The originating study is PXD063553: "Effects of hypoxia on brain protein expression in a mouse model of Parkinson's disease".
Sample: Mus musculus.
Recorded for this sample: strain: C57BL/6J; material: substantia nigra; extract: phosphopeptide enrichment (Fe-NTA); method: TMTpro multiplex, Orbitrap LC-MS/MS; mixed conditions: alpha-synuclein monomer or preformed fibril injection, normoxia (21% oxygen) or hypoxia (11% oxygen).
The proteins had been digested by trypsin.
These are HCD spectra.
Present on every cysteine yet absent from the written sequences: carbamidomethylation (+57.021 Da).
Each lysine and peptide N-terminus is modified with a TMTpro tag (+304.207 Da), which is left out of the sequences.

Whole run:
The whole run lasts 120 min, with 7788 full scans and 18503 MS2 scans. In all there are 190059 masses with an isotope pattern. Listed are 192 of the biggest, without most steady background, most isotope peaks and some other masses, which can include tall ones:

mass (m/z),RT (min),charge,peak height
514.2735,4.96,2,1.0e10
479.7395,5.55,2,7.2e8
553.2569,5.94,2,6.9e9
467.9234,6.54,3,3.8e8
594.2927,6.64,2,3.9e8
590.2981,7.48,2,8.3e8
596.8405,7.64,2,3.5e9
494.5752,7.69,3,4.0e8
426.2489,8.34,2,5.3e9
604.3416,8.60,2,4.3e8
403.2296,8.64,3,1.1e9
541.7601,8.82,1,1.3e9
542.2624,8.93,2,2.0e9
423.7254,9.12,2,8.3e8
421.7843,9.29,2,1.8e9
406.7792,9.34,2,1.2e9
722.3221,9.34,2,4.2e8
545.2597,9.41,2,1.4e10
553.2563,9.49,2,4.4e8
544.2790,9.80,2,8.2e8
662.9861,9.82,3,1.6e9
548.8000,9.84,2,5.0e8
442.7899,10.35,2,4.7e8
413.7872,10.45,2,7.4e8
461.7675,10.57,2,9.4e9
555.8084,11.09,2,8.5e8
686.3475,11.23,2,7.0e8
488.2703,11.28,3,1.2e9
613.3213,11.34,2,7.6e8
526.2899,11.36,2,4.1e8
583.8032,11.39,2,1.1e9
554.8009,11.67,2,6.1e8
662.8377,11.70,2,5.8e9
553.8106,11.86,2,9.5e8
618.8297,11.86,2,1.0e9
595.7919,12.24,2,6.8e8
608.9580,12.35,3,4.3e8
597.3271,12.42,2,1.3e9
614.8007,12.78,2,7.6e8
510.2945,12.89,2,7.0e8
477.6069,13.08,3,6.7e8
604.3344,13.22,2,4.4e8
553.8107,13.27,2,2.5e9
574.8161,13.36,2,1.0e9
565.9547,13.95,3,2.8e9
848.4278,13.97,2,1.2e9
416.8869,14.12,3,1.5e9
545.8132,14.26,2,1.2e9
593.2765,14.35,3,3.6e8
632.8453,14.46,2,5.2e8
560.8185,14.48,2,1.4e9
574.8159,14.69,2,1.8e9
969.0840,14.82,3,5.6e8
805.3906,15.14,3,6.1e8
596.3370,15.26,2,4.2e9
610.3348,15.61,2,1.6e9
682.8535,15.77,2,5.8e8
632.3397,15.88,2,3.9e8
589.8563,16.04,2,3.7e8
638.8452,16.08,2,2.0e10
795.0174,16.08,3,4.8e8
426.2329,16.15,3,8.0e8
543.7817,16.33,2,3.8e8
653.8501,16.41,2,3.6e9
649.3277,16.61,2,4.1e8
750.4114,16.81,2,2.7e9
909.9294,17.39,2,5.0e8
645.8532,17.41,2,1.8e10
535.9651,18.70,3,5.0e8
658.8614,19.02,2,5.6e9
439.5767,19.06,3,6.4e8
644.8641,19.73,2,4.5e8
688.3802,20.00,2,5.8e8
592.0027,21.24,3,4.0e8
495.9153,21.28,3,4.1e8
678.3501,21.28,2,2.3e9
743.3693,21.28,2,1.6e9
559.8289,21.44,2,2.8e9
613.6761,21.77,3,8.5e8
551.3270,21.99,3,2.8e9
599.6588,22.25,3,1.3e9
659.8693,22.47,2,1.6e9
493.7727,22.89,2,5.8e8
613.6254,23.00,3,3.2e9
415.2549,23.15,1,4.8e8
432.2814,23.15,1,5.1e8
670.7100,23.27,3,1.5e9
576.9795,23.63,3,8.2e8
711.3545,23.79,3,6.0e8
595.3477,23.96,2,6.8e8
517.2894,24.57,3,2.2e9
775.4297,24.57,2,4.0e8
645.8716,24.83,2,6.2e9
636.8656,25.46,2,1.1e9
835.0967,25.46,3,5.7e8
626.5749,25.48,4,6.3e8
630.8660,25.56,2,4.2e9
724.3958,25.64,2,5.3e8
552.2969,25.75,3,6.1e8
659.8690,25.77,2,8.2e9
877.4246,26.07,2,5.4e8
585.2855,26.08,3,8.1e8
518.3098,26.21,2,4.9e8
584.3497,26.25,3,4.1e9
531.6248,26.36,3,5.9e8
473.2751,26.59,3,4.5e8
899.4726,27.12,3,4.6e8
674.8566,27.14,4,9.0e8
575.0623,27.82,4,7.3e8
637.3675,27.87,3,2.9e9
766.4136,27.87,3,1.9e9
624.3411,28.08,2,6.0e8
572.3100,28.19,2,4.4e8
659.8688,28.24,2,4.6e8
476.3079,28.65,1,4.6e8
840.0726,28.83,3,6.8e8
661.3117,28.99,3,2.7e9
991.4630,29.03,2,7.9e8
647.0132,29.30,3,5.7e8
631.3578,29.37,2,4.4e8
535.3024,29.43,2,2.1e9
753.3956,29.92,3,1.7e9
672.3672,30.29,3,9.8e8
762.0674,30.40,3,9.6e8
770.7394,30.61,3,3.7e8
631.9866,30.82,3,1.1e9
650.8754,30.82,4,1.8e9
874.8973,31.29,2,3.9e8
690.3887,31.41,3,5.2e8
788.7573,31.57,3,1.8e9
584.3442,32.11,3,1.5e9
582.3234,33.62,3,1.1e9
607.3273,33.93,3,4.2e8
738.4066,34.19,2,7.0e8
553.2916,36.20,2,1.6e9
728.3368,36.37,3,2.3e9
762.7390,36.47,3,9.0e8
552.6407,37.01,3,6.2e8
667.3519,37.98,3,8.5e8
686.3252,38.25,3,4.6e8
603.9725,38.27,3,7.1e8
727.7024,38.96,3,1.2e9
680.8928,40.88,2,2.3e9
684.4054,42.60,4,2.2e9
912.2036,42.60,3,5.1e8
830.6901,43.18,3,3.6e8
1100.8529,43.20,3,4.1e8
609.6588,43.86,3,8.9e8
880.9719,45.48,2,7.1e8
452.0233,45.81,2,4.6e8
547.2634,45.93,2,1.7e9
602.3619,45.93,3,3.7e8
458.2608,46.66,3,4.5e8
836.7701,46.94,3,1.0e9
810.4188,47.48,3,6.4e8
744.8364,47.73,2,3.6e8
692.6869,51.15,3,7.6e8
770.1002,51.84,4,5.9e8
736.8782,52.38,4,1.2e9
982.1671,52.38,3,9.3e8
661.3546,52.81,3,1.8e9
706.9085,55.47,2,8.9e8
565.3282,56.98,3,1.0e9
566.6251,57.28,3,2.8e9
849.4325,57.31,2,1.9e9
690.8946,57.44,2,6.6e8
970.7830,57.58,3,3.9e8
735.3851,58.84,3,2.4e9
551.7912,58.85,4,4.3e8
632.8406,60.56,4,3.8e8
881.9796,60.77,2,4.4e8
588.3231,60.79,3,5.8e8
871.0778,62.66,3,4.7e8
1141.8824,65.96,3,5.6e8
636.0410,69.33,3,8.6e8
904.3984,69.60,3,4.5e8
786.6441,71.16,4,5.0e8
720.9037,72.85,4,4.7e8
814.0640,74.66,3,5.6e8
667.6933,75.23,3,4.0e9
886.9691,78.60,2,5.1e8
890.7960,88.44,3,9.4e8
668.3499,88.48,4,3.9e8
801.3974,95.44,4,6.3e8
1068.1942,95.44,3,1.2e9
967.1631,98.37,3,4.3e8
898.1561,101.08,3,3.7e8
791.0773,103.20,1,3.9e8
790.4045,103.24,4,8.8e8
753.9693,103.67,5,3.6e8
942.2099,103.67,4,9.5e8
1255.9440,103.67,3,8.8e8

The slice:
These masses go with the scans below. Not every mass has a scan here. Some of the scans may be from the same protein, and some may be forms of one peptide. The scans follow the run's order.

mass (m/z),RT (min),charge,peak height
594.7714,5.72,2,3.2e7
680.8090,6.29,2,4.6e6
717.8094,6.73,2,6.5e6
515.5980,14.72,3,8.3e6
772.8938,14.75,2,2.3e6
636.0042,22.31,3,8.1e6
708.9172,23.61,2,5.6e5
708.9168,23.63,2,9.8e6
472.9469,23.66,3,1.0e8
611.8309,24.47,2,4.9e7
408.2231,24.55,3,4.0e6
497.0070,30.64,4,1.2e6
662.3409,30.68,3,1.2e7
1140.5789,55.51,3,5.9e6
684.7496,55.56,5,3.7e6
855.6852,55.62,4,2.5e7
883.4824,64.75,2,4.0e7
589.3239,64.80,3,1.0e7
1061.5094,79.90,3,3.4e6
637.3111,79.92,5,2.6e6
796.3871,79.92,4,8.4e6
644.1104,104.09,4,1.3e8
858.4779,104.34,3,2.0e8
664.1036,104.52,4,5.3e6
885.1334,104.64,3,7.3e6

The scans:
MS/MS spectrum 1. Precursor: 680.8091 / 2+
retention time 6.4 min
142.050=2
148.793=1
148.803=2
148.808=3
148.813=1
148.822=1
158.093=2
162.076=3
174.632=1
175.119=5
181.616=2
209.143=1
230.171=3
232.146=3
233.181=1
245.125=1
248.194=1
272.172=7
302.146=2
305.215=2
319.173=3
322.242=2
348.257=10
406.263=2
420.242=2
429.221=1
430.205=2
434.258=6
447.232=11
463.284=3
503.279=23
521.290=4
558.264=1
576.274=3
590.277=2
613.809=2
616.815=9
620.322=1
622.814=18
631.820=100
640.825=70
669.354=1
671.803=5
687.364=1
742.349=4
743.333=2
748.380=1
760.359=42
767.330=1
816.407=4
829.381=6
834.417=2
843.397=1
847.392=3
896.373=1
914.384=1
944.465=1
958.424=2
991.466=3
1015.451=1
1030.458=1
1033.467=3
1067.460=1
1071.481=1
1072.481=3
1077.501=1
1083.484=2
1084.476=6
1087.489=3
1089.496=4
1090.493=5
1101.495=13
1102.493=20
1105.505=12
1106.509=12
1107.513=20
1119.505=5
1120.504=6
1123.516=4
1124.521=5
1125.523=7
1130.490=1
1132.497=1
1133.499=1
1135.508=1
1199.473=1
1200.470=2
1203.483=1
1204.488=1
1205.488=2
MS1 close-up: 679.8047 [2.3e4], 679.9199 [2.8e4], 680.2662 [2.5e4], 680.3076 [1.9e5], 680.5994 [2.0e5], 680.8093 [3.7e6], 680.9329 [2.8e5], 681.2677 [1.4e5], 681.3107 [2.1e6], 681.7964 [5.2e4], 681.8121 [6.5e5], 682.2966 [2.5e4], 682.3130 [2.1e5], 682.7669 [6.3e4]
ID: ES(ph)PSEQGSR
Reliability: firm, 99%
Source protein: Calmin (Clmn, Q8C5W0)
Peak labels: 175.119: y1, 319.173: y3, 447.232: y4, 576.274: y5, 760.359: y7, 434.258: b1, 914.384: b5, 158.093: y1-NH3, 245.125: y2-NH3, 302.146: y3-NH3, 429.221: y4-H2O, 430.205: y4-NH3, 558.264: y5-H2O, 742.349: y7-H2O, 743.333: y7-NH3, 829.381: y8-H3PO4, 503.279: b2-H3PO4, 687.364: b4-H3PO4, 767.330: b4-H2O, 816.407: b5-H3PO4, 896.373: b5-H2O, 944.465: b6-H3PO4, 406.263: a1, 631.820: prec-H3PO4++, 671.803: prec-H2O++, 305.215: tag ion

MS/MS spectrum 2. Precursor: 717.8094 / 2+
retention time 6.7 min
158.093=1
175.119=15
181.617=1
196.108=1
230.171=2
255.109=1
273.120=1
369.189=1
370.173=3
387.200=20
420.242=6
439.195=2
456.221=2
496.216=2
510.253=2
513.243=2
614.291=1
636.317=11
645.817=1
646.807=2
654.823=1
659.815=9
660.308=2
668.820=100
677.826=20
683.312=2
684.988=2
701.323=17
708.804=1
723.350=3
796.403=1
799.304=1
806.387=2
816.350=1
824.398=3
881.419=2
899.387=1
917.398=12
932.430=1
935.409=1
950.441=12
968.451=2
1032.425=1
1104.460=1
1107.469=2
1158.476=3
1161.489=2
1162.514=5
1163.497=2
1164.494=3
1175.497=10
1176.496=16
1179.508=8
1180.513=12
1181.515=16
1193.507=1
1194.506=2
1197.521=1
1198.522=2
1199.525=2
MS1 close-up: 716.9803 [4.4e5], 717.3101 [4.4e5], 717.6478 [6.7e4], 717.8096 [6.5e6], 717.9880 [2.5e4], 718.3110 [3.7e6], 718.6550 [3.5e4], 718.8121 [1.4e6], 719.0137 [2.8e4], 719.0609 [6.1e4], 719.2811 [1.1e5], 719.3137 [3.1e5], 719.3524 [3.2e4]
ID: DTDSTGS(ph)PDR
Reliability: firm, 99%
Source protein: SH3-containing GRB2-like protein 3-interacting protein 1 (Sgip1, Q8VD37)
Peak labels: 175.119: y1, 387.200: y3, 799.304: y7, 420.242: b1, 636.317: b3, 723.350: b4, 824.398: b5, 881.419: b6, 158.093: y1-NH3, 273.120: y2-NH3, 369.189: y3-H2O, 370.173: y3-NH3, 456.221: y4-H3PO4, 513.243: y5-H3PO4, 614.291: y6-H3PO4, 701.323: y7-H3PO4, 816.350: y8-H3PO4, 917.398: y9-H3PO4, 806.387: b5-H2O, 950.441: b7-H3PO4, 1162.514: b9-H3PO4, 796.403: a5, 668.820: prec-H3PO4++, 708.804: prec-H2O++

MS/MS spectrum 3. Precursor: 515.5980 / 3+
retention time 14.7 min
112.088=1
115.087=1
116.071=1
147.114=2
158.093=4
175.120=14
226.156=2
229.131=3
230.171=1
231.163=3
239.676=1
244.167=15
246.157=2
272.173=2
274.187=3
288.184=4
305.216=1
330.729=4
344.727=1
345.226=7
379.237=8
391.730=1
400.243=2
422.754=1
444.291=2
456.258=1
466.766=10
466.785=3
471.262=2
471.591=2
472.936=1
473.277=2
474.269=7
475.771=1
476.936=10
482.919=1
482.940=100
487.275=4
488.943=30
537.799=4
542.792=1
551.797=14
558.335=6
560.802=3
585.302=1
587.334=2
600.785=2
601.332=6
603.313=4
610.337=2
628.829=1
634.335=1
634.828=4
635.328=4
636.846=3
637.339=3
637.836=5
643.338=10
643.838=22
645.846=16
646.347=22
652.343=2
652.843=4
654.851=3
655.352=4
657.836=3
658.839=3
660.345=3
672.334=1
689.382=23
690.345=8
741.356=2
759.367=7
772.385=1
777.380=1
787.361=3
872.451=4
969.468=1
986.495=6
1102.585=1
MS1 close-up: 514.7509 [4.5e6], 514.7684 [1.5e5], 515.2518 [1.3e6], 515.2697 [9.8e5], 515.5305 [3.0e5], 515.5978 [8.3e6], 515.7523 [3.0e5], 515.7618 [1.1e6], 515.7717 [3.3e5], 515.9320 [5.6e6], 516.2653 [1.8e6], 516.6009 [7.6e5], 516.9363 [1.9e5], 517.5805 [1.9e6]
ID: RNLS(ph)SEEVAR
Reliability: firm, 98%
Source protein: SH3-containing GRB2-like protein 3-interacting protein 1 (Sgip1, Q8VD37)
Peak labels: 175.120: y1, 246.157: y2, 345.226: y3, 474.269: y4, 603.313: y5, 690.345: y6, 231.163: b1++, 288.184: b2++, 344.727: b3++, 600.785: b7++, 158.093: y1-NH3, 229.131: y2-NH3, 456.258: y4-H2O, 585.302: y5-H2O, 672.334: y6-H2O, 759.367: y7-H3PO4, 872.451: y8-H3PO4, 986.495: y9-H3PO4, 558.335: b2-NH3, 379.237: b4-H3PO4++, 422.754: b5-H3PO4++, 487.275: b6-H3PO4++, 1102.585: b7-H3PO4, 551.797: b7-H3PO4++, 601.332: b8-H3PO4++, 636.846: b9-H3PO4++, 482.940: prec-H3PO4+++, 112.088: immonium R-NH3, 305.216: tag ion

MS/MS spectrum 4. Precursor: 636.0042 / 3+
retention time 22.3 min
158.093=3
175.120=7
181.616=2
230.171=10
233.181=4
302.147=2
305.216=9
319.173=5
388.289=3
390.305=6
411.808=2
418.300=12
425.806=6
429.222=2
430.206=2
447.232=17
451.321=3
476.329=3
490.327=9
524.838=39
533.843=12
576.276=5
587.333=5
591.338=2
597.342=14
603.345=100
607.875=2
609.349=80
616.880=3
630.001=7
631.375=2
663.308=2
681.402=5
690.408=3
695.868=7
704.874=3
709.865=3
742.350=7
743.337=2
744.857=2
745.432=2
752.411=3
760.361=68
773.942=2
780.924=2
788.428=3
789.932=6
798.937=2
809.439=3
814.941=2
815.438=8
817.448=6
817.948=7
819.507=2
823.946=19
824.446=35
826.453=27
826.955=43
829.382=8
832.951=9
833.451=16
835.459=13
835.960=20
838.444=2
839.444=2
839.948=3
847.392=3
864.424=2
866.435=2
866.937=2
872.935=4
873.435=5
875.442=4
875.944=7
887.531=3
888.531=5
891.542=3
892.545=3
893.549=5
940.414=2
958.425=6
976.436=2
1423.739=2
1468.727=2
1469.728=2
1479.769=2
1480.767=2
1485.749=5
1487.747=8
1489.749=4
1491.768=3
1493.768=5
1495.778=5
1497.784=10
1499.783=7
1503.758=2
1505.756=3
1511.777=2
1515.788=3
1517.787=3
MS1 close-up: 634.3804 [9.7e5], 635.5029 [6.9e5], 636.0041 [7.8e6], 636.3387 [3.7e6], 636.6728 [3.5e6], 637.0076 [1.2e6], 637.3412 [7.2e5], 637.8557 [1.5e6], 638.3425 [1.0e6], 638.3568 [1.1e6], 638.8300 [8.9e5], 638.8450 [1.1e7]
Compared with scan 1, this peptide measures about 545.39 Da heavier. Recurring here: that scan's y1, y3, y4, y5 and y7.
ID: IKES(ph)PSEQGSR
Reliability: firm, 99%
Source protein: Calmin (Clmn, Q8C5W0)
Peak labels: 175.120: y1, 319.173: y3, 447.232: y4, 576.276: y5, 663.308: y6, 760.361: y7, 744.857: y10++, 418.300: b1, 425.806: b2++, 490.327: b3++, 158.093: y1-NH3, 302.147: y3-NH3, 429.222: y4-H2O, 430.206: y4-NH3, 742.350: y7-H2O, 743.337: y7-NH3, 829.382: y8-H3PO4, 958.425: y9-H3PO4, 695.868: y10-H3PO4++, 524.838: b4-H3PO4++, 616.880: b6-H3PO4++, 681.402: b7-H3PO4++, 745.432: b8-H3PO4++, 773.942: b9-H3PO4++, 390.305: a1, 603.345: prec-H3PO4+++, 630.001: prec-H2O+++, 305.216: tag ion

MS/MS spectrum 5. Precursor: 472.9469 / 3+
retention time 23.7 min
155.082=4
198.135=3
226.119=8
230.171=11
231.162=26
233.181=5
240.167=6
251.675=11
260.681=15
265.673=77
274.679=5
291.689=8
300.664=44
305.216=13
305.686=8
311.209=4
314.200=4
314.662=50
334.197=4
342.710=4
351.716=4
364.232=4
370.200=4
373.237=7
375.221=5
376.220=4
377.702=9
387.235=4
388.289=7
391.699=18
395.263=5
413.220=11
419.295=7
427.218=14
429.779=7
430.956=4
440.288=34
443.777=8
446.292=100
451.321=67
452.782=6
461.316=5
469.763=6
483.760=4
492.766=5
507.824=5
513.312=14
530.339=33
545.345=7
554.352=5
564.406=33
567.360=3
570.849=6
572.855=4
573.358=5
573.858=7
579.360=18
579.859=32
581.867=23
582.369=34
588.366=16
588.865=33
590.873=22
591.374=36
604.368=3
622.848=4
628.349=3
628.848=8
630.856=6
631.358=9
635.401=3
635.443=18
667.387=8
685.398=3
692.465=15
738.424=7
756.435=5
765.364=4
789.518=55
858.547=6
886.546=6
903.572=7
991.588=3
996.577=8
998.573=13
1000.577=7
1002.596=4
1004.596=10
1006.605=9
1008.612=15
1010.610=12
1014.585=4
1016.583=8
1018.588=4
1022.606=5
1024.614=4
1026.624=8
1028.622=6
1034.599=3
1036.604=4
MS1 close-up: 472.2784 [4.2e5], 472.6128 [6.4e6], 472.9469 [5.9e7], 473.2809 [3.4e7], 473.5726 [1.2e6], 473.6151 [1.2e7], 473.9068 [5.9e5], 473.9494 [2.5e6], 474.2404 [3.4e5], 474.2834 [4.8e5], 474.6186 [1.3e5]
ID: RS(ph)PGAIK
Reliability: firm, 99%
Source protein: SH3-containing GRB2-like protein 3-interacting protein 1 (Sgip1, Q8VD37)
Peak labels: 451.321: y1, 564.406: y2, 635.443: y3, 692.465: y4, 789.518: y5, 395.263: y5++, 461.316: b1, 231.162: b1++, 314.662: b2++, 391.699: b4++, 427.218: b5++, 483.760: b6++, 858.547: y6-H3PO4, 530.339: b2-H3PO4, 265.673: b2-H3PO4++, 314.200: b3-H3PO4++, 765.364: b4-NH3, 342.710: b4-H3PO4++, 440.288: prec-H3PO4+++, 226.119: PGA internal, 305.216: tag ion

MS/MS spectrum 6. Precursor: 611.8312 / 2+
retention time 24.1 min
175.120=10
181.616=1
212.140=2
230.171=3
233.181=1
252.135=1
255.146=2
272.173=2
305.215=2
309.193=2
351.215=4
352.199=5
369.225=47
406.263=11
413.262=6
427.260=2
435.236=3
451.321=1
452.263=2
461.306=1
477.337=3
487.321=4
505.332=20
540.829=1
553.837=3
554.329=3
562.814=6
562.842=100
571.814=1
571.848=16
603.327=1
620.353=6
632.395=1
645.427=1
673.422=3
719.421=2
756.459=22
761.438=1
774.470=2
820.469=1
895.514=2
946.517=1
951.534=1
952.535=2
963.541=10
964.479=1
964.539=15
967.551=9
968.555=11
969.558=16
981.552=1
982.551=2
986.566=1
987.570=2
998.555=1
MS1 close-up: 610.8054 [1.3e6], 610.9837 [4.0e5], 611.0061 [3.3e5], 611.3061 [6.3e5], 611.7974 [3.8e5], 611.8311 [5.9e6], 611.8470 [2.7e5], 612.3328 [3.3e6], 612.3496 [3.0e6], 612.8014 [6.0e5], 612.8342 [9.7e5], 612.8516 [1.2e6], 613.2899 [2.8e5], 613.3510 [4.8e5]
ID: TVPAT(ph)PPR
Reliability: firm, 99%
Source protein: SH3-containing GRB2-like protein 3-interacting protein 1 (Sgip1, Q8VD37)
Peak labels: 175.120: y1, 272.173: y2, 369.225: y3, 406.263: b1, 505.332: b2, 673.422: b4, 255.146: y2-NH3, 351.215: y3-H2O, 352.199: y3-NH3, 452.263: y4-H3PO4, 620.353: y6-H3PO4, 719.421: y7-H3PO4, 487.321: b2-H2O, 756.459: b5-H3PO4, 477.337: a2, 645.427: a4, 562.842: prec-H3PO4++, 305.215: tag ion

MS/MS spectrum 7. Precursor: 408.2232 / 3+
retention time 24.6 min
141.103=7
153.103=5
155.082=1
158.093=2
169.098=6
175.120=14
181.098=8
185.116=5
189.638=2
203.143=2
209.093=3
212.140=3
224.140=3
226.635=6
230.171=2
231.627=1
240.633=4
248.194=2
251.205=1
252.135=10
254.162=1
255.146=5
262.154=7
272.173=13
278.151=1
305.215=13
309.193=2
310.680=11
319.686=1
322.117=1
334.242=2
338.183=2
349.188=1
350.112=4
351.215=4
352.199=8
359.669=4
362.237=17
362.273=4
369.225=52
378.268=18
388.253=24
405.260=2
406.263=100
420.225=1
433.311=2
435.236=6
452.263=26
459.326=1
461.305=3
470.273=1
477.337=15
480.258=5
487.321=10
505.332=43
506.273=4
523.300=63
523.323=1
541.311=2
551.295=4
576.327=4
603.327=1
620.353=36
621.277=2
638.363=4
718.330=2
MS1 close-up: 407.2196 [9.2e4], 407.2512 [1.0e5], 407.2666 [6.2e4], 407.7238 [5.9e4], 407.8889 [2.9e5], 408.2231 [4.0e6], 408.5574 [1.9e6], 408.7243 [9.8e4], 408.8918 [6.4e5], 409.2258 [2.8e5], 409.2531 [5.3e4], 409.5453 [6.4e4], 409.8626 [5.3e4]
Same neutral mass as scan 6, at another charge and at about the same time. Recurring here: that scan's b1, b2, y1, y2 and y3.
ID: TVPAT(ph)PPR
Reliability: firm, 99%
Source protein: SH3-containing GRB2-like protein 3-interacting protein 1 (Sgip1, Q8VD37)
Peak labels: 175.120: y1, 272.173: y2, 369.225: y3, 185.116: y3++, 621.277: y5, 718.330: y6, 359.669: y6++, 406.263: b1, 505.332: b2, 158.093: y1-NH3, 254.162: y2-H2O, 255.146: y2-NH3, 351.215: y3-H2O, 352.199: y3-NH3, 452.263: y4-H3PO4, 226.635: y4-H3PO4++, 523.300: y5-H3PO4, 262.154: y5-H3PO4++, 620.353: y6-H3PO4, 310.680: y6-H3PO4++, 487.321: b2-H2O, 378.268: a1, 477.337: a2, 141.103: PA-CO internal, 169.098: PA internal, 350.112: PAT(ph) internal, 305.215: tag ion

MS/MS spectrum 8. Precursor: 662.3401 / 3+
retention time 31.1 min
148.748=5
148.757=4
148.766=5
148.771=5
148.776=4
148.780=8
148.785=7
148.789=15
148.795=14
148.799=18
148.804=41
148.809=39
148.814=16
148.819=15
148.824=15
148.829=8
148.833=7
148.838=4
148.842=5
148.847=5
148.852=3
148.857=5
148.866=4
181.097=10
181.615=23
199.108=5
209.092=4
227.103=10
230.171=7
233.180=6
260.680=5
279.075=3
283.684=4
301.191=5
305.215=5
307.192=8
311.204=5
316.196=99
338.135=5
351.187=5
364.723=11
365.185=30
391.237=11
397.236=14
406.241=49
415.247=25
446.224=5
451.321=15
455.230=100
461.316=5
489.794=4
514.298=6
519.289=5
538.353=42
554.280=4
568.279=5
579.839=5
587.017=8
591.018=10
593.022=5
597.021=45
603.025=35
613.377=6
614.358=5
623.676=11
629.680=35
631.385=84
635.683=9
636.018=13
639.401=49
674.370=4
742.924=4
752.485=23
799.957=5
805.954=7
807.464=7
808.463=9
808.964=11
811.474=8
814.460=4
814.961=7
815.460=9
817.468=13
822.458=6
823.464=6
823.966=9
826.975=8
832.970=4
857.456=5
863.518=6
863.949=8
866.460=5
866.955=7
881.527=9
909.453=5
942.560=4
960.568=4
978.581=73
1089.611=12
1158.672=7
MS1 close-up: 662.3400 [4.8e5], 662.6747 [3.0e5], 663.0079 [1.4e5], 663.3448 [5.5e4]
ID: RST(ph)PT(ph)PELTSK
Reliability: good, 85%
Runners-up: RS(ph)TPT(ph)PELTSK - speculative, 10%
The site of the modification is ambiguous.
Source protein: SH3-containing GRB2-like protein 3-interacting protein 1 (Sgip1, Q8VD37)
Peak labels (best match): 451.321: y1, 538.353: y2, 639.401: y3, 752.485: y4, 881.527: y5, 978.581: y6, 489.794: y6++, 461.316: b1, 365.185: b3++, 863.518: y5-H2O, 960.568: y6-H2O, 1158.672: y8-H3PO4, 579.839: y8-H3PO4++, 631.385: b3-H3PO4, 316.196: b3-H3PO4++, 364.723: b4-H3PO4++, 909.453: b5-H3PO4, 455.230: b5-H3PO4++, 568.279: b7-H3PO4++, 629.680: prec-H3PO4+++, 199.108: PE-CO internal, 209.092: PE-H2O internal, 227.103: PE internal, 279.075: T(ph)P internal, 305.215: tag ion

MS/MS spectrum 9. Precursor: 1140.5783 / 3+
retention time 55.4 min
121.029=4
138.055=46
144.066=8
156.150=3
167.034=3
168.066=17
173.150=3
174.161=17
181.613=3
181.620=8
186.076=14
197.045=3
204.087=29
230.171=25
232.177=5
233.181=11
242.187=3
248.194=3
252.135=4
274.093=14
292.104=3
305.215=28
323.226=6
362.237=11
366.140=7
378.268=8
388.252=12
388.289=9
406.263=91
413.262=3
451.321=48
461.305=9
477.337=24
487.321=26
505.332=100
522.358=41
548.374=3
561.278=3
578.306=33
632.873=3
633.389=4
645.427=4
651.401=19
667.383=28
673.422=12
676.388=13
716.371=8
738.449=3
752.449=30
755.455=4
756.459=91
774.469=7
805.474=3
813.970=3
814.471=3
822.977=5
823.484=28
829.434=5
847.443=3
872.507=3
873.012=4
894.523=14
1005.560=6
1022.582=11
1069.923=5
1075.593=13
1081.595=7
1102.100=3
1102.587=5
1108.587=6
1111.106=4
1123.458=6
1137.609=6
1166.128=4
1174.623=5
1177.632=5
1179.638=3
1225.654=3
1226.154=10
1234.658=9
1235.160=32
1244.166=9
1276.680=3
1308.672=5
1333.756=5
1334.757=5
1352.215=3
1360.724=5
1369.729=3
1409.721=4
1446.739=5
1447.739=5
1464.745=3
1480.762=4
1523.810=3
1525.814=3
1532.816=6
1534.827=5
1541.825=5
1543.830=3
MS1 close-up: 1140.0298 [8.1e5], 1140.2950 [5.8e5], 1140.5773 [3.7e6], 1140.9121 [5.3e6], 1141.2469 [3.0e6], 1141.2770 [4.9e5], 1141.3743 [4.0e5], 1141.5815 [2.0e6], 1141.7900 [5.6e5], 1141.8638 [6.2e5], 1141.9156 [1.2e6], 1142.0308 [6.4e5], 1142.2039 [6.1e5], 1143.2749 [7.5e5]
Relative to scan 6, this peptide measures about 2197.07 Da heavier. Shared peaks include scan 6's b1, b2 and b4.
ID: TVPAT(ph)PPRTGS(ph)PLTVATGNDQAATEAK
Reliability: tentative, 60%
Runners-up: TVPATPPRT(ph)GS(ph)PLTVATGNDQAATEAK - speculative, 15%; TVPAT(ph)PPRTGSPLT(ph)VATGNDQAATEAK - speculative, 10%; TVPATPPRTGS(ph)PLT(ph)VATGNDQAATEAK - speculative, 5%
The site of the modification is ambiguous.
Source protein: SH3-containing GRB2-like protein 3-interacting protein 1 (Sgip1, Q8VD37)
Peak labels (best match): 451.321: y1, 522.358: y2, 651.401: y3, 752.449: y4, 823.484: y5, 894.523: y6, 1022.582: y7, 1137.609: y8, 1308.672: y10, 1409.721: y11, 1480.762: y12, 406.263: b1, 505.332: b2, 673.422: b4, 633.389: y3-H2O, 805.474: y5-H2O, 1005.560: y7-NH3, 1234.658: y22-H3PO4++, 487.321: b2-H2O, 756.459: b5-H3PO4, 632.873: b10-H3PO4++, 716.371: b11-H3PO4++, 378.268: a1, 477.337: a2, 645.427: a4, 305.215: tag ion

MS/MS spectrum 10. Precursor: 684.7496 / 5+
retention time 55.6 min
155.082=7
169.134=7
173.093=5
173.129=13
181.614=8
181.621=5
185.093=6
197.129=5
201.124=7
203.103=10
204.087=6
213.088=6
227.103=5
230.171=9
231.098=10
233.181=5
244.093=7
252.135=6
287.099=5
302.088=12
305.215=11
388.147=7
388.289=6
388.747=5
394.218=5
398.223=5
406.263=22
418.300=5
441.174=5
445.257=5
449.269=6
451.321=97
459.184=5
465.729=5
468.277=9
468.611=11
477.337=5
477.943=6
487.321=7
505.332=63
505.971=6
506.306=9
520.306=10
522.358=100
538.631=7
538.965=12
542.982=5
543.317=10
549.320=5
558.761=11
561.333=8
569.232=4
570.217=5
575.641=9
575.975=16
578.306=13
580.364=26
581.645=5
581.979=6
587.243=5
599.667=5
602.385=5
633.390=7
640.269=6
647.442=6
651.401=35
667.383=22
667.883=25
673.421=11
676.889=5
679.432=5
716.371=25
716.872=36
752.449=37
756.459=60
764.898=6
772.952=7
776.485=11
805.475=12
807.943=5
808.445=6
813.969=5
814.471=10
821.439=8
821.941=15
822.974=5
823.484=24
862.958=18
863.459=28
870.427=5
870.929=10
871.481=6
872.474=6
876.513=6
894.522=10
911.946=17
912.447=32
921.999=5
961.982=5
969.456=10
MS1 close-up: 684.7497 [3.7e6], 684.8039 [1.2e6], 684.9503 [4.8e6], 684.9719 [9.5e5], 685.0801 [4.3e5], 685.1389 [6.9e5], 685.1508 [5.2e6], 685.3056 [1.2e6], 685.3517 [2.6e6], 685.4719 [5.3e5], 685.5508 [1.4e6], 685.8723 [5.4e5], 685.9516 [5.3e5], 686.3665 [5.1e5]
Compared with scan 6, this peptide measures about 2197.06 Da heavier. Shared peaks include scan 6's b1, b2 and b4.
ID: TVPAT(ph)PPRTGS(ph)PLTVATGNDQAATEAK
Reliability: good, 90%
Runners-up: TVPAT(ph)PPRT(ph)GSPLTVATGNDQAATEAK - speculative, 5%
The site of the modification is ambiguous.
Source protein: SH3-containing GRB2-like protein 3-interacting protein 1 (Sgip1, Q8VD37)
Peak labels (best match): 451.321: y1, 522.358: y2, 651.401: y3, 752.449: y4, 823.484: y5, 894.522: y6, 406.263: b1, 505.332: b2, 602.385: b3, 673.421: b4, 870.427: b13++, 633.390: y3-H2O, 805.475: y5-H2O, 876.513: y6-H2O, 487.321: b2-H2O, 756.459: b5-H3PO4, 716.371: b11-H3PO4++, 764.898: b12-H3PO4++, 821.439: b13-H3PO4++, 911.946: b14-H2O++, 477.337: a2, 155.082: AT-H2O internal, 169.134: VP-CO internal, 173.093: AT internal, 173.129: TV-CO internal, 197.129: VP internal, 201.124: TV internal, 203.103: TE-CO internal, 213.088: TE-H2O internal, 231.098: TE internal, 244.093: DQ internal, 287.099: GND internal, 388.147: TGND internal, 305.215: tag ion, 716.872: b11-H3PO4++ 13C, 821.941: b13-H3PO4++ 13C, 870.929: b13++ 13C, 912.447: b14-H2O++ 13C

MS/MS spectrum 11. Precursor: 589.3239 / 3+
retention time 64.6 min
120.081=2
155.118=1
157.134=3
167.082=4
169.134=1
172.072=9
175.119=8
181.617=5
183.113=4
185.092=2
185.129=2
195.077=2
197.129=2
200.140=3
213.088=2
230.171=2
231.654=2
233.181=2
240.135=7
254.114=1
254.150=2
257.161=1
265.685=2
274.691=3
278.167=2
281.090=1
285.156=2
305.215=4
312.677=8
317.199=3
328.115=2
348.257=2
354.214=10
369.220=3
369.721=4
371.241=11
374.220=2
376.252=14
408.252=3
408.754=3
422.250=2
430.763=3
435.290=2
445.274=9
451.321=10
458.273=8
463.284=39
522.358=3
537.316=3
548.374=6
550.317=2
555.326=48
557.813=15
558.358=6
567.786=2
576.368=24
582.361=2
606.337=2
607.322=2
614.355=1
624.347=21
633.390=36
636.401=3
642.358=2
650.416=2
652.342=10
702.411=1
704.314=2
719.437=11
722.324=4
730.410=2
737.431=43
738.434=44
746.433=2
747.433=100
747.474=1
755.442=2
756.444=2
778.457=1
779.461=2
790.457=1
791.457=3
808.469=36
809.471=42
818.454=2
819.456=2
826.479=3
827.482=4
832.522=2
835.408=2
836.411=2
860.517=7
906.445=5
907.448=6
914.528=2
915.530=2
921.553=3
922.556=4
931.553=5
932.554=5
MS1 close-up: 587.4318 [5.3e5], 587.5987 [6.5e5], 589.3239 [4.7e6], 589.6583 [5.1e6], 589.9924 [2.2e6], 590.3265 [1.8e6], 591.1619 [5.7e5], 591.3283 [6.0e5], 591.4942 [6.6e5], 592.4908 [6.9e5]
ID: ASIGNIALS(ph)PSPVR
Reliability: firm, 99%
Source protein: SH3-containing GRB2-like protein 3-interacting protein 1 (Sgip1, Q8VD37)
Peak labels: 175.119: y1, 371.241: y3, 458.273: y4, 555.326: y5, 278.167: y5++, 722.324: y6, 835.408: y7, 906.445: y8, 652.342: y12++, 376.252: b1, 463.284: b2, 576.368: b3, 633.390: b4, 747.433: b5, 860.517: b6, 931.553: b7, 257.161: y2-NH3, 354.214: y3-NH3, 537.316: y5-H2O, 624.347: y6-H3PO4, 704.314: y6-H2O, 312.677: y6-H3PO4++, 737.431: y7-H3PO4, 369.220: y7-H3PO4++, 808.469: y8-H3PO4, 921.553: y9-H3PO4, 445.274: b2-H2O, 558.358: b3-H2O, 730.410: b5-NH3, 914.528: b7-NH3, 348.257: a1, 435.290: a2, 548.374: a3, 719.437: a5, 832.522: a6, 157.134: IA-CO internal, 167.082: PS-H2O internal, 169.134: PV-CO internal, 172.072: GN internal, 185.092: PS internal, 185.129: IA internal, 197.129: PV internal, 281.090: LS(ph) internal, 285.156: IGN internal, 305.215: tag ion, 932.554: b7 13C

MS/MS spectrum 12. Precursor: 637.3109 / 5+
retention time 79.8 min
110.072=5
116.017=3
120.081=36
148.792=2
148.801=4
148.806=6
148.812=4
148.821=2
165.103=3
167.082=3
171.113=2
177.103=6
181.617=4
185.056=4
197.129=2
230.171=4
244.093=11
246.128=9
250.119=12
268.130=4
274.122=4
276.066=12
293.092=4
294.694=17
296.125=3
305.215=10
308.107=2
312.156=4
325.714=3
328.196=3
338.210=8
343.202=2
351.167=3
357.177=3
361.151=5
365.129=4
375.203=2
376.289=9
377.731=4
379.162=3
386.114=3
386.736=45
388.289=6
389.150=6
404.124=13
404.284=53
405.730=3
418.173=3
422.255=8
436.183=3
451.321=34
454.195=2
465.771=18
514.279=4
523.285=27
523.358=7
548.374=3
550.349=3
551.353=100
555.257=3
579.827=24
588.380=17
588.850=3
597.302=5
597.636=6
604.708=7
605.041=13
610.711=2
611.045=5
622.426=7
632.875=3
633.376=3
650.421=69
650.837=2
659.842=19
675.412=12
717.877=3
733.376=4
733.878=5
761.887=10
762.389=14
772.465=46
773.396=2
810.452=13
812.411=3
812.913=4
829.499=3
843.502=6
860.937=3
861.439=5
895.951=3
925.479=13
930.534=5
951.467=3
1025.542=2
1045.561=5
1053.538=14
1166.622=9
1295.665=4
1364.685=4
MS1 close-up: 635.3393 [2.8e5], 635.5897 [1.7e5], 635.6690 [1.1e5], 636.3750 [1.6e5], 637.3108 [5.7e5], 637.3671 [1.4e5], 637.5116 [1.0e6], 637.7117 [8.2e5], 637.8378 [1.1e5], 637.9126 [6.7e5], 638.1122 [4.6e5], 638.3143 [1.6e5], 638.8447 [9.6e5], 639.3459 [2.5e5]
ID: VFVCDQLES(ph)PTGFCLDSAPSHK
Reliability: firm, 99%
Source protein: Calmin (Clmn, Q8C5W0)
Peak labels: 451.321: y1, 588.380: y2, 294.694: y2++, 675.412: y3, 338.210: y3++, 772.465: y4, 386.736: y4++, 843.502: y5, 422.255: y5++, 930.534: y6, 465.771: y6++, 1045.561: y7, 523.285: y7++, 579.827: y8++, 659.842: y9++, 733.376: y10++, 761.887: y11++, 812.411: y12++, 860.937: y13++, 404.284: b1, 551.353: b2, 650.421: b3, 810.452: b4, 925.479: b5, 1053.538: b6, 1166.622: b7, 1295.665: b8, 377.731: y4-H2O++, 514.279: y7-H2O++, 650.837: y9-H2O++, 1364.685: b9-H3PO4, 376.289: a1, 523.358: a2, 622.426: a3, 1025.542: a6, 244.093: DQ internal, 246.128: CL-CO internal, 274.122: CL internal, 276.066: CD internal, 308.107: FC internal, 357.177: DQL internal, 365.129: GFC internal, 389.150: CLD internal, 404.124: CDQ internal, 110.072: immonium H, 120.081: immonium F, 305.215: tag ion, 733.878: y10++ 13C, 762.389: y11++ 13C, 812.913: y12++ 13C, 861.439: y13++ 13C

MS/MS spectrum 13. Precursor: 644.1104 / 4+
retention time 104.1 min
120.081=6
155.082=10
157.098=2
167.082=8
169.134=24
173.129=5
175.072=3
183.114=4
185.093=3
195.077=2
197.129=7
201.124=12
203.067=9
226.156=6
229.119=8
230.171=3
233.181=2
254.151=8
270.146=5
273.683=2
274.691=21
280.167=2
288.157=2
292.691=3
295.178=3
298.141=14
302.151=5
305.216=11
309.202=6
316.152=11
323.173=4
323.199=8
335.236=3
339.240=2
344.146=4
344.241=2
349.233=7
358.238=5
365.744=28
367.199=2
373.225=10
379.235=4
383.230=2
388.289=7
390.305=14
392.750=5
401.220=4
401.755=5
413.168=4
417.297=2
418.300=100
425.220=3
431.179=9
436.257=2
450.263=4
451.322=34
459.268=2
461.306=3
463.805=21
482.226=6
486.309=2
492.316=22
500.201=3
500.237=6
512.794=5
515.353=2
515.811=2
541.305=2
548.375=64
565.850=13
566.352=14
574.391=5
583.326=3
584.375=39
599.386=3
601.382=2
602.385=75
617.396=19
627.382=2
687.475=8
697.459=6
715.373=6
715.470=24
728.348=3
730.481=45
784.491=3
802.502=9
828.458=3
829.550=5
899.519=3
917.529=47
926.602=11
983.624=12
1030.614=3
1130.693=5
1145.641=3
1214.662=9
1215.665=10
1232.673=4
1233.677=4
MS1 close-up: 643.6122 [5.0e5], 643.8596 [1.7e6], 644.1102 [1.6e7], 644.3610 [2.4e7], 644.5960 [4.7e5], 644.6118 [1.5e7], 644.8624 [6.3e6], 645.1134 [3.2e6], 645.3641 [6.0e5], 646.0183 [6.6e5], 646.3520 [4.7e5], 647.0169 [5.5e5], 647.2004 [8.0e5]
ID: LPSISDLDSIFGPVLS(ph)PK
Reliability: firm, 99%
Source protein: SH3-containing GRB2-like protein 3-interacting protein 1 (Sgip1, Q8VD37)
Peak labels: 451.322: y1, 548.375: y2, 274.691: y2++, 715.373: y3, 828.458: y4, 512.794: y6++, 541.305: y7++, 418.300: b1, 515.353: b2, 602.385: b3, 715.470: b4, 802.502: b5, 917.529: b6, 1030.614: b7, 1145.641: b8, 1232.673: b9, 617.396: y3-H3PO4, 309.202: y3-H3PO4++, 730.481: y4-H3PO4, 365.744: y4-H3PO4++, 829.550: y5-H3PO4, 926.602: y6-H3PO4, 463.805: y6-H3PO4++, 983.624: y7-H3PO4, 492.316: y7-H3PO4++, 1130.693: y8-H3PO4, 565.850: y8-H3PO4++, 584.375: b3-H2O, 697.459: b4-H2O, 784.491: b5-H2O, 899.519: b6-H2O, 1214.662: b9-H2O, 390.305: a1, 574.391: a3, 687.475: a4, 155.082: GP internal, 157.098: PS-CO internal, 167.082: PS-H2O internal, 169.134: PV-CO internal, 173.129: SI-CO internal, 175.072: SD-CO internal, 183.114: SI-H2O internal, 185.093: PS internal, 197.129: PV internal, 201.124: SI internal, 203.067: SD internal, 229.119: DL internal, 254.151: GPV internal, 270.146: SIS-H2O internal, 288.157: SIS internal, 298.141: ISD-H2O internal, 302.151: FGP internal, 316.152: ISD internal, 344.146: DLD internal, 401.220: FGPV internal, 431.179: SDLD internal, 500.237: PSISD internal, 120.081: immonium F, 305.216: tag ion, 566.352: y8-H3PO4++ 13C, 1215.665: b9-H2O 13C, 1233.677: b9 13C

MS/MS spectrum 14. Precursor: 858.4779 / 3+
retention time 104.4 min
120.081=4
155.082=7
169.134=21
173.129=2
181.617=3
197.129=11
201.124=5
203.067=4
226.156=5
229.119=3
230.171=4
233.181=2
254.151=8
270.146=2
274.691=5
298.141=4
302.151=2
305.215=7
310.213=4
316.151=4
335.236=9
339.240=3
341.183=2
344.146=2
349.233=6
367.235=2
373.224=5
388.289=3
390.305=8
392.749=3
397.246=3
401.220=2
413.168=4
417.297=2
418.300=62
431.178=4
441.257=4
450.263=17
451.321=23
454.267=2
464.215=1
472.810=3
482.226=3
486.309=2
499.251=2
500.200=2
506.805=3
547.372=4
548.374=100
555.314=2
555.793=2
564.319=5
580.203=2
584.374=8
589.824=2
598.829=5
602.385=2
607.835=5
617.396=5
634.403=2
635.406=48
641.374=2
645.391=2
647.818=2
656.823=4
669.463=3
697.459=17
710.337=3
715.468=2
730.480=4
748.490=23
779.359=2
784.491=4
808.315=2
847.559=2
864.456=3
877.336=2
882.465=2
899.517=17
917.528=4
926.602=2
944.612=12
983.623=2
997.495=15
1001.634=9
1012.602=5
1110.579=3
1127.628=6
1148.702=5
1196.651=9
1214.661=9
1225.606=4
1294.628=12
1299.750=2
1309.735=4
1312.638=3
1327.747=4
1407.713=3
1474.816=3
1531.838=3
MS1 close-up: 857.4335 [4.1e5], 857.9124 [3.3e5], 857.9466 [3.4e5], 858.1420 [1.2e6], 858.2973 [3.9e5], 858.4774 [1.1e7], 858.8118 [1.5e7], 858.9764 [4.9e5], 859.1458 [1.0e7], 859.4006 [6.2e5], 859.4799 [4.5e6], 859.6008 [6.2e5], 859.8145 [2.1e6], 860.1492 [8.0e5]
The same neutral mass as scan 13, in a different charge state and at about the same time. A modification may sit on another residue here, which would move the fragments between the two sites. Shared peaks include scan 13's b1, b3, b4, y1, y2 and y2++.
ID: LPSIS(ph)DLDSIFGPVLSPK
Reliability: tentative, 55%
Runners-up: LPS(ph)ISDLDSIFGPVLSPK - tentative, 40%
The site of the modification is ambiguous.
Source protein: SH3-containing GRB2-like protein 3-interacting protein 1 (Sgip1, Q8VD37)
Peak labels (best match): 451.321: y1, 548.374: y2, 274.691: y2++, 635.406: y3, 748.490: y4, 847.559: y5, 944.612: y6, 472.810: y6++, 1001.634: y7, 1148.702: y8, 418.300: b1, 602.385: b3, 715.468: b4, 882.465: b5, 997.495: b6, 1110.579: b7, 1225.606: b8, 1312.638: b9, 617.396: y3-H2O, 730.480: y4-H2O, 926.602: y6-H2O, 983.623: y7-H2O, 584.374: b3-H2O, 697.459: b4-H2O, 784.491: b5-H3PO4, 864.456: b5-H2O, 899.517: b6-H3PO4, 1012.602: b7-H3PO4, 1127.628: b8-H3PO4, 1214.661: b9-H3PO4, 1294.628: b9-H2O, 1327.747: b10-H3PO4, 1407.713: b10-H2O, 1474.816: b11-H3PO4, 1531.838: b12-H3PO4, 390.305: a1, 155.082: GP internal, 169.134: PV-CO internal, 173.129: SI-CO internal, 197.129: PV internal, 201.124: SI internal, 203.067: DS internal, 229.119: DL internal, 254.151: GPV internal, 298.141: LDS-H2O internal, 302.151: FGP internal, 310.213: PVL internal, 316.151: LDS internal, 344.146: DLD internal, 367.235: GPVL internal, 397.246: PVLS internal, 401.220: FGPV internal, 431.178: DLDS internal, 580.203: PSIS(ph)D internal, 120.081: immonium F, 305.215: tag ion

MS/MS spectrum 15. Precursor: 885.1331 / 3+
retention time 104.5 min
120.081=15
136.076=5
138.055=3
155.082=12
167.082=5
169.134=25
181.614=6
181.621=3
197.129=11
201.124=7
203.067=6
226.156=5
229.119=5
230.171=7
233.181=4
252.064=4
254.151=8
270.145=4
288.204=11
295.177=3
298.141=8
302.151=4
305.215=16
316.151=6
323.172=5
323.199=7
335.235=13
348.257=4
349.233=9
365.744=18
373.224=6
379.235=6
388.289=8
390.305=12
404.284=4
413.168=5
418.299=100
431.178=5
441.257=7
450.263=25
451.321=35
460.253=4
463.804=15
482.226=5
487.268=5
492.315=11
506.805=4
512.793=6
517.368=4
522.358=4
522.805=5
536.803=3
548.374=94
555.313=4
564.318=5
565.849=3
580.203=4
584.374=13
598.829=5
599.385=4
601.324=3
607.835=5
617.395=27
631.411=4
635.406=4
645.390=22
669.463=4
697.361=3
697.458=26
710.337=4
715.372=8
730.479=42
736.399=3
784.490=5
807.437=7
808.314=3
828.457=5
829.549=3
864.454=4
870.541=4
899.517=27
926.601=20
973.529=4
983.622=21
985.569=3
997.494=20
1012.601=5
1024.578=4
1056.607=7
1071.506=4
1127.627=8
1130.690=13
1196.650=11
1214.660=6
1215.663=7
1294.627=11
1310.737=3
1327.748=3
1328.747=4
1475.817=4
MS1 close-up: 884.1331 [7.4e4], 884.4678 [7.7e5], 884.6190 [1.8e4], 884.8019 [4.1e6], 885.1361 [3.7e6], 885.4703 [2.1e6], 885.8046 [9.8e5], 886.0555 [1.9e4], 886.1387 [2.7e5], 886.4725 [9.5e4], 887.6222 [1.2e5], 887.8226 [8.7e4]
Compared with scan 13, this peptide measures about 79.96 Da heavier. Shared peaks include scan 13's b1, y1, y2, y3, y4 and y6++. Moved by the same mass: that scan's b6 to 997.494.
ID: LPS(ph)ISDLDSIFGPVLS(ph)PK
Reliability: firm, 98%
Source protein: SH3-containing GRB2-like protein 3-interacting protein 1 (Sgip1, Q8VD37)
Peak labels: 451.321: y1, 548.374: y2, 715.372: y3, 828.457: y4, 1024.578: y6, 512.793: y6++, 418.299: b1, 997.494: b6, 617.395: y3-H3PO4, 697.361: y3-H2O, 730.479: y4-H3PO4, 365.744: y4-H3PO4++, 829.549: y5-H3PO4, 926.601: y6-H3PO4, 463.804: y6-H3PO4++, 983.622: y7-H3PO4, 492.315: y7-H3PO4++, 1130.690: y8-H3PO4, 565.849: y8-H3PO4++, 584.374: b3-H3PO4, 697.458: b4-H3PO4, 784.490: b5-H3PO4, 864.454: b5-H2O, 899.517: b6-H3PO4, 1012.601: b7-H3PO4, 1127.627: b8-H3PO4, 1214.660: b9-H3PO4, 1294.627: b9-H2O, 1327.748: b10-H3PO4, 390.305: a1, 155.082: GP internal, 169.134: PV-CO internal, 197.129: PV internal, 201.124: IS internal, 203.067: SD internal, 229.119: DL internal, 254.151: GPV internal, 298.141: ISD-H2O internal, 302.151: FGP internal, 316.151: ISD internal, 431.178: SDLD internal, 580.203: PS(ph)ISD internal, 120.081: immonium F, 305.215: tag ion, 1215.663: b9-H3PO4 13C, 1328.747: b10-H3PO4 13C

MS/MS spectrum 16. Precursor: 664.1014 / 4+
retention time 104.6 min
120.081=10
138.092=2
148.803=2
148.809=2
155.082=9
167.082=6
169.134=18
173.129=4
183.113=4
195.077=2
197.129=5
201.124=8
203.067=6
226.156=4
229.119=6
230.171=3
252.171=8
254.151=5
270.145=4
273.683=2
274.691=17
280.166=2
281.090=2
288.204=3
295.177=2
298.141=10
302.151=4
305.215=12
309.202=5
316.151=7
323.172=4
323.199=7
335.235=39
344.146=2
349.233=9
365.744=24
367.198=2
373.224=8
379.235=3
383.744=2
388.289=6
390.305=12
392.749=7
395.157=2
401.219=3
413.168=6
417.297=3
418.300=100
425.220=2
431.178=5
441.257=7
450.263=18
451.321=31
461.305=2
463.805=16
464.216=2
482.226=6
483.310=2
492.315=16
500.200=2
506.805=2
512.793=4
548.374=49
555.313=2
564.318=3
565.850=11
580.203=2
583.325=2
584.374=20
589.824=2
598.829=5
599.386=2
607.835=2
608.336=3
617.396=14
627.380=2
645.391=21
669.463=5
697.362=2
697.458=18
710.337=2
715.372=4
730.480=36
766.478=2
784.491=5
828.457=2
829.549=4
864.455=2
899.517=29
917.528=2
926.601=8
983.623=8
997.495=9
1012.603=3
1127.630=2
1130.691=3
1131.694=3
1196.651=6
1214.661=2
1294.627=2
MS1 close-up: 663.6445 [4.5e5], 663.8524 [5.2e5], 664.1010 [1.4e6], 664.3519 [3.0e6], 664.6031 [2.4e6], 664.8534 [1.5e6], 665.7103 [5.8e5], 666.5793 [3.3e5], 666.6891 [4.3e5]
The same neutral mass as scan 15, at another charge and at about the same time. Shared peaks include that scan's b1, b6, y1, y2, y3, y4 and y6++.
ID: LPS(ph)ISDLDSIFGPVLS(ph)PK
Reliability: firm, 99%
Source protein: SH3-containing GRB2-like protein 3-interacting protein 1 (Sgip1, Q8VD37)
Peak labels: 451.321: y1, 548.374: y2, 274.691: y2++, 715.372: y3, 828.457: y4, 512.793: y6++, 418.300: b1, 997.495: b6, 617.396: y3-H3PO4, 697.362: y3-H2O, 309.202: y3-H3PO4++, 730.480: y4-H3PO4, 365.744: y4-H3PO4++, 829.549: y5-H3PO4, 926.601: y6-H3PO4, 463.805: y6-H3PO4++, 983.623: y7-H3PO4, 492.315: y7-H3PO4++, 1130.691: y8-H3PO4, 565.850: y8-H3PO4++, 584.374: b3-H3PO4, 697.458: b4-H3PO4, 784.491: b5-H3PO4, 864.455: b5-H2O, 899.517: b6-H3PO4, 1012.603: b7-H3PO4, 1127.630: b8-H3PO4, 1214.661: b9-H3PO4, 1294.627: b9-H2O, 390.305: a1, 155.082: GP internal, 169.134: PV-CO internal, 173.129: IS-CO internal, 183.113: IS-H2O internal, 197.129: PV internal, 201.124: IS internal, 203.067: SD internal, 229.119: DL internal, 254.151: GPV internal, 281.090: S(ph)I internal, 298.141: ISD-H2O internal, 302.151: FGP internal, 316.151: ISD internal, 344.146: DLD internal, 401.219: FGPV internal, 431.178: SDLD internal, 580.203: PS(ph)ISD internal, 120.081: immonium F, 305.215: tag ion, 1131.694: y8-H3PO4 13C

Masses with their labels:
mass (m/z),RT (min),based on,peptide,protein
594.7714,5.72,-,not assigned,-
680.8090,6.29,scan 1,ES(ph)PSEQGSR,Clmn
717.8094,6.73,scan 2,DTDSTGS(ph)PDR,Sgip1
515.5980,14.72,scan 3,RNLS(ph)SEEVAR,Sgip1
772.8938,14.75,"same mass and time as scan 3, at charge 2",RNLS(ph)SEEVAR,Sgip1
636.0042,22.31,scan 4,IKES(ph)PSEQGSR,Clmn
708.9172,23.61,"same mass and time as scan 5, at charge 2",RS(ph)PGAIK,Sgip1
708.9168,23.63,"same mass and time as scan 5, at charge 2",RS(ph)PGAIK,Sgip1
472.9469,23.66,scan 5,RS(ph)PGAIK,Sgip1
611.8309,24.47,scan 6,TVPAT(ph)PPR,Sgip1
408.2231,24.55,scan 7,TVPAT(ph)PPR,Sgip1
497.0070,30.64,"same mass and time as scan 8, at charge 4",RST(ph)PT(ph)PELTSK (site uncertain),Sgip1
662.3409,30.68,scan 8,RST(ph)PT(ph)PELTSK (site uncertain),Sgip1
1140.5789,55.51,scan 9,TVPAT(ph)PPRTGS(ph)PLTVATGNDQAATEAK (site uncertain),Sgip1
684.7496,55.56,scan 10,TVPAT(ph)PPRTGS(ph)PLTVATGNDQAATEAK (site uncertain),Sgip1
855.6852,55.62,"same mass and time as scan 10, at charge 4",TVPAT(ph)PPRTGS(ph)PLTVATGNDQAATEAK (site uncertain),Sgip1
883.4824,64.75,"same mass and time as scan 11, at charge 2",ASIGNIALS(ph)PSPVR,Sgip1
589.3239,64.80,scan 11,ASIGNIALS(ph)PSPVR,Sgip1
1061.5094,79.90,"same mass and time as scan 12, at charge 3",VFVCDQLES(ph)PTGFCLDSAPSHK,Clmn
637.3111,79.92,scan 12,VFVCDQLES(ph)PTGFCLDSAPSHK,Clmn
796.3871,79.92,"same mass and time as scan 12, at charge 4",VFVCDQLES(ph)PTGFCLDSAPSHK,Clmn
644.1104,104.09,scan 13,LPSISDLDSIFGPVLS(ph)PK,Sgip1
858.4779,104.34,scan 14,LPSIS(ph)DLDSIFGPVLSPK (site uncertain),Sgip1
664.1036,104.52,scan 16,LPS(ph)ISDLDSIFGPVLS(ph)PK,Sgip1
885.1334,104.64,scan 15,LPS(ph)ISDLDSIFGPVLS(ph)PK,Sgip1

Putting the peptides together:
- Scans 1, 4 and 12: 3 peptides of Calmin (Clmn, Q8C5W0). These scans cover residues 314-324 and 350-371 of its 1052 residues.
- Scans 2, 3, 5, 6, 7, 8, 9, 10, 11, 13, 14, 15 and 16: 8 peptides of SH3-containing GRB2-like protein 3-interacting protein 1 (Sgip1, Q8VD37). These scans cover residues 21-30, 141-154, 159-175, 178-188, 255-281 and 285-302 of its 806 residues.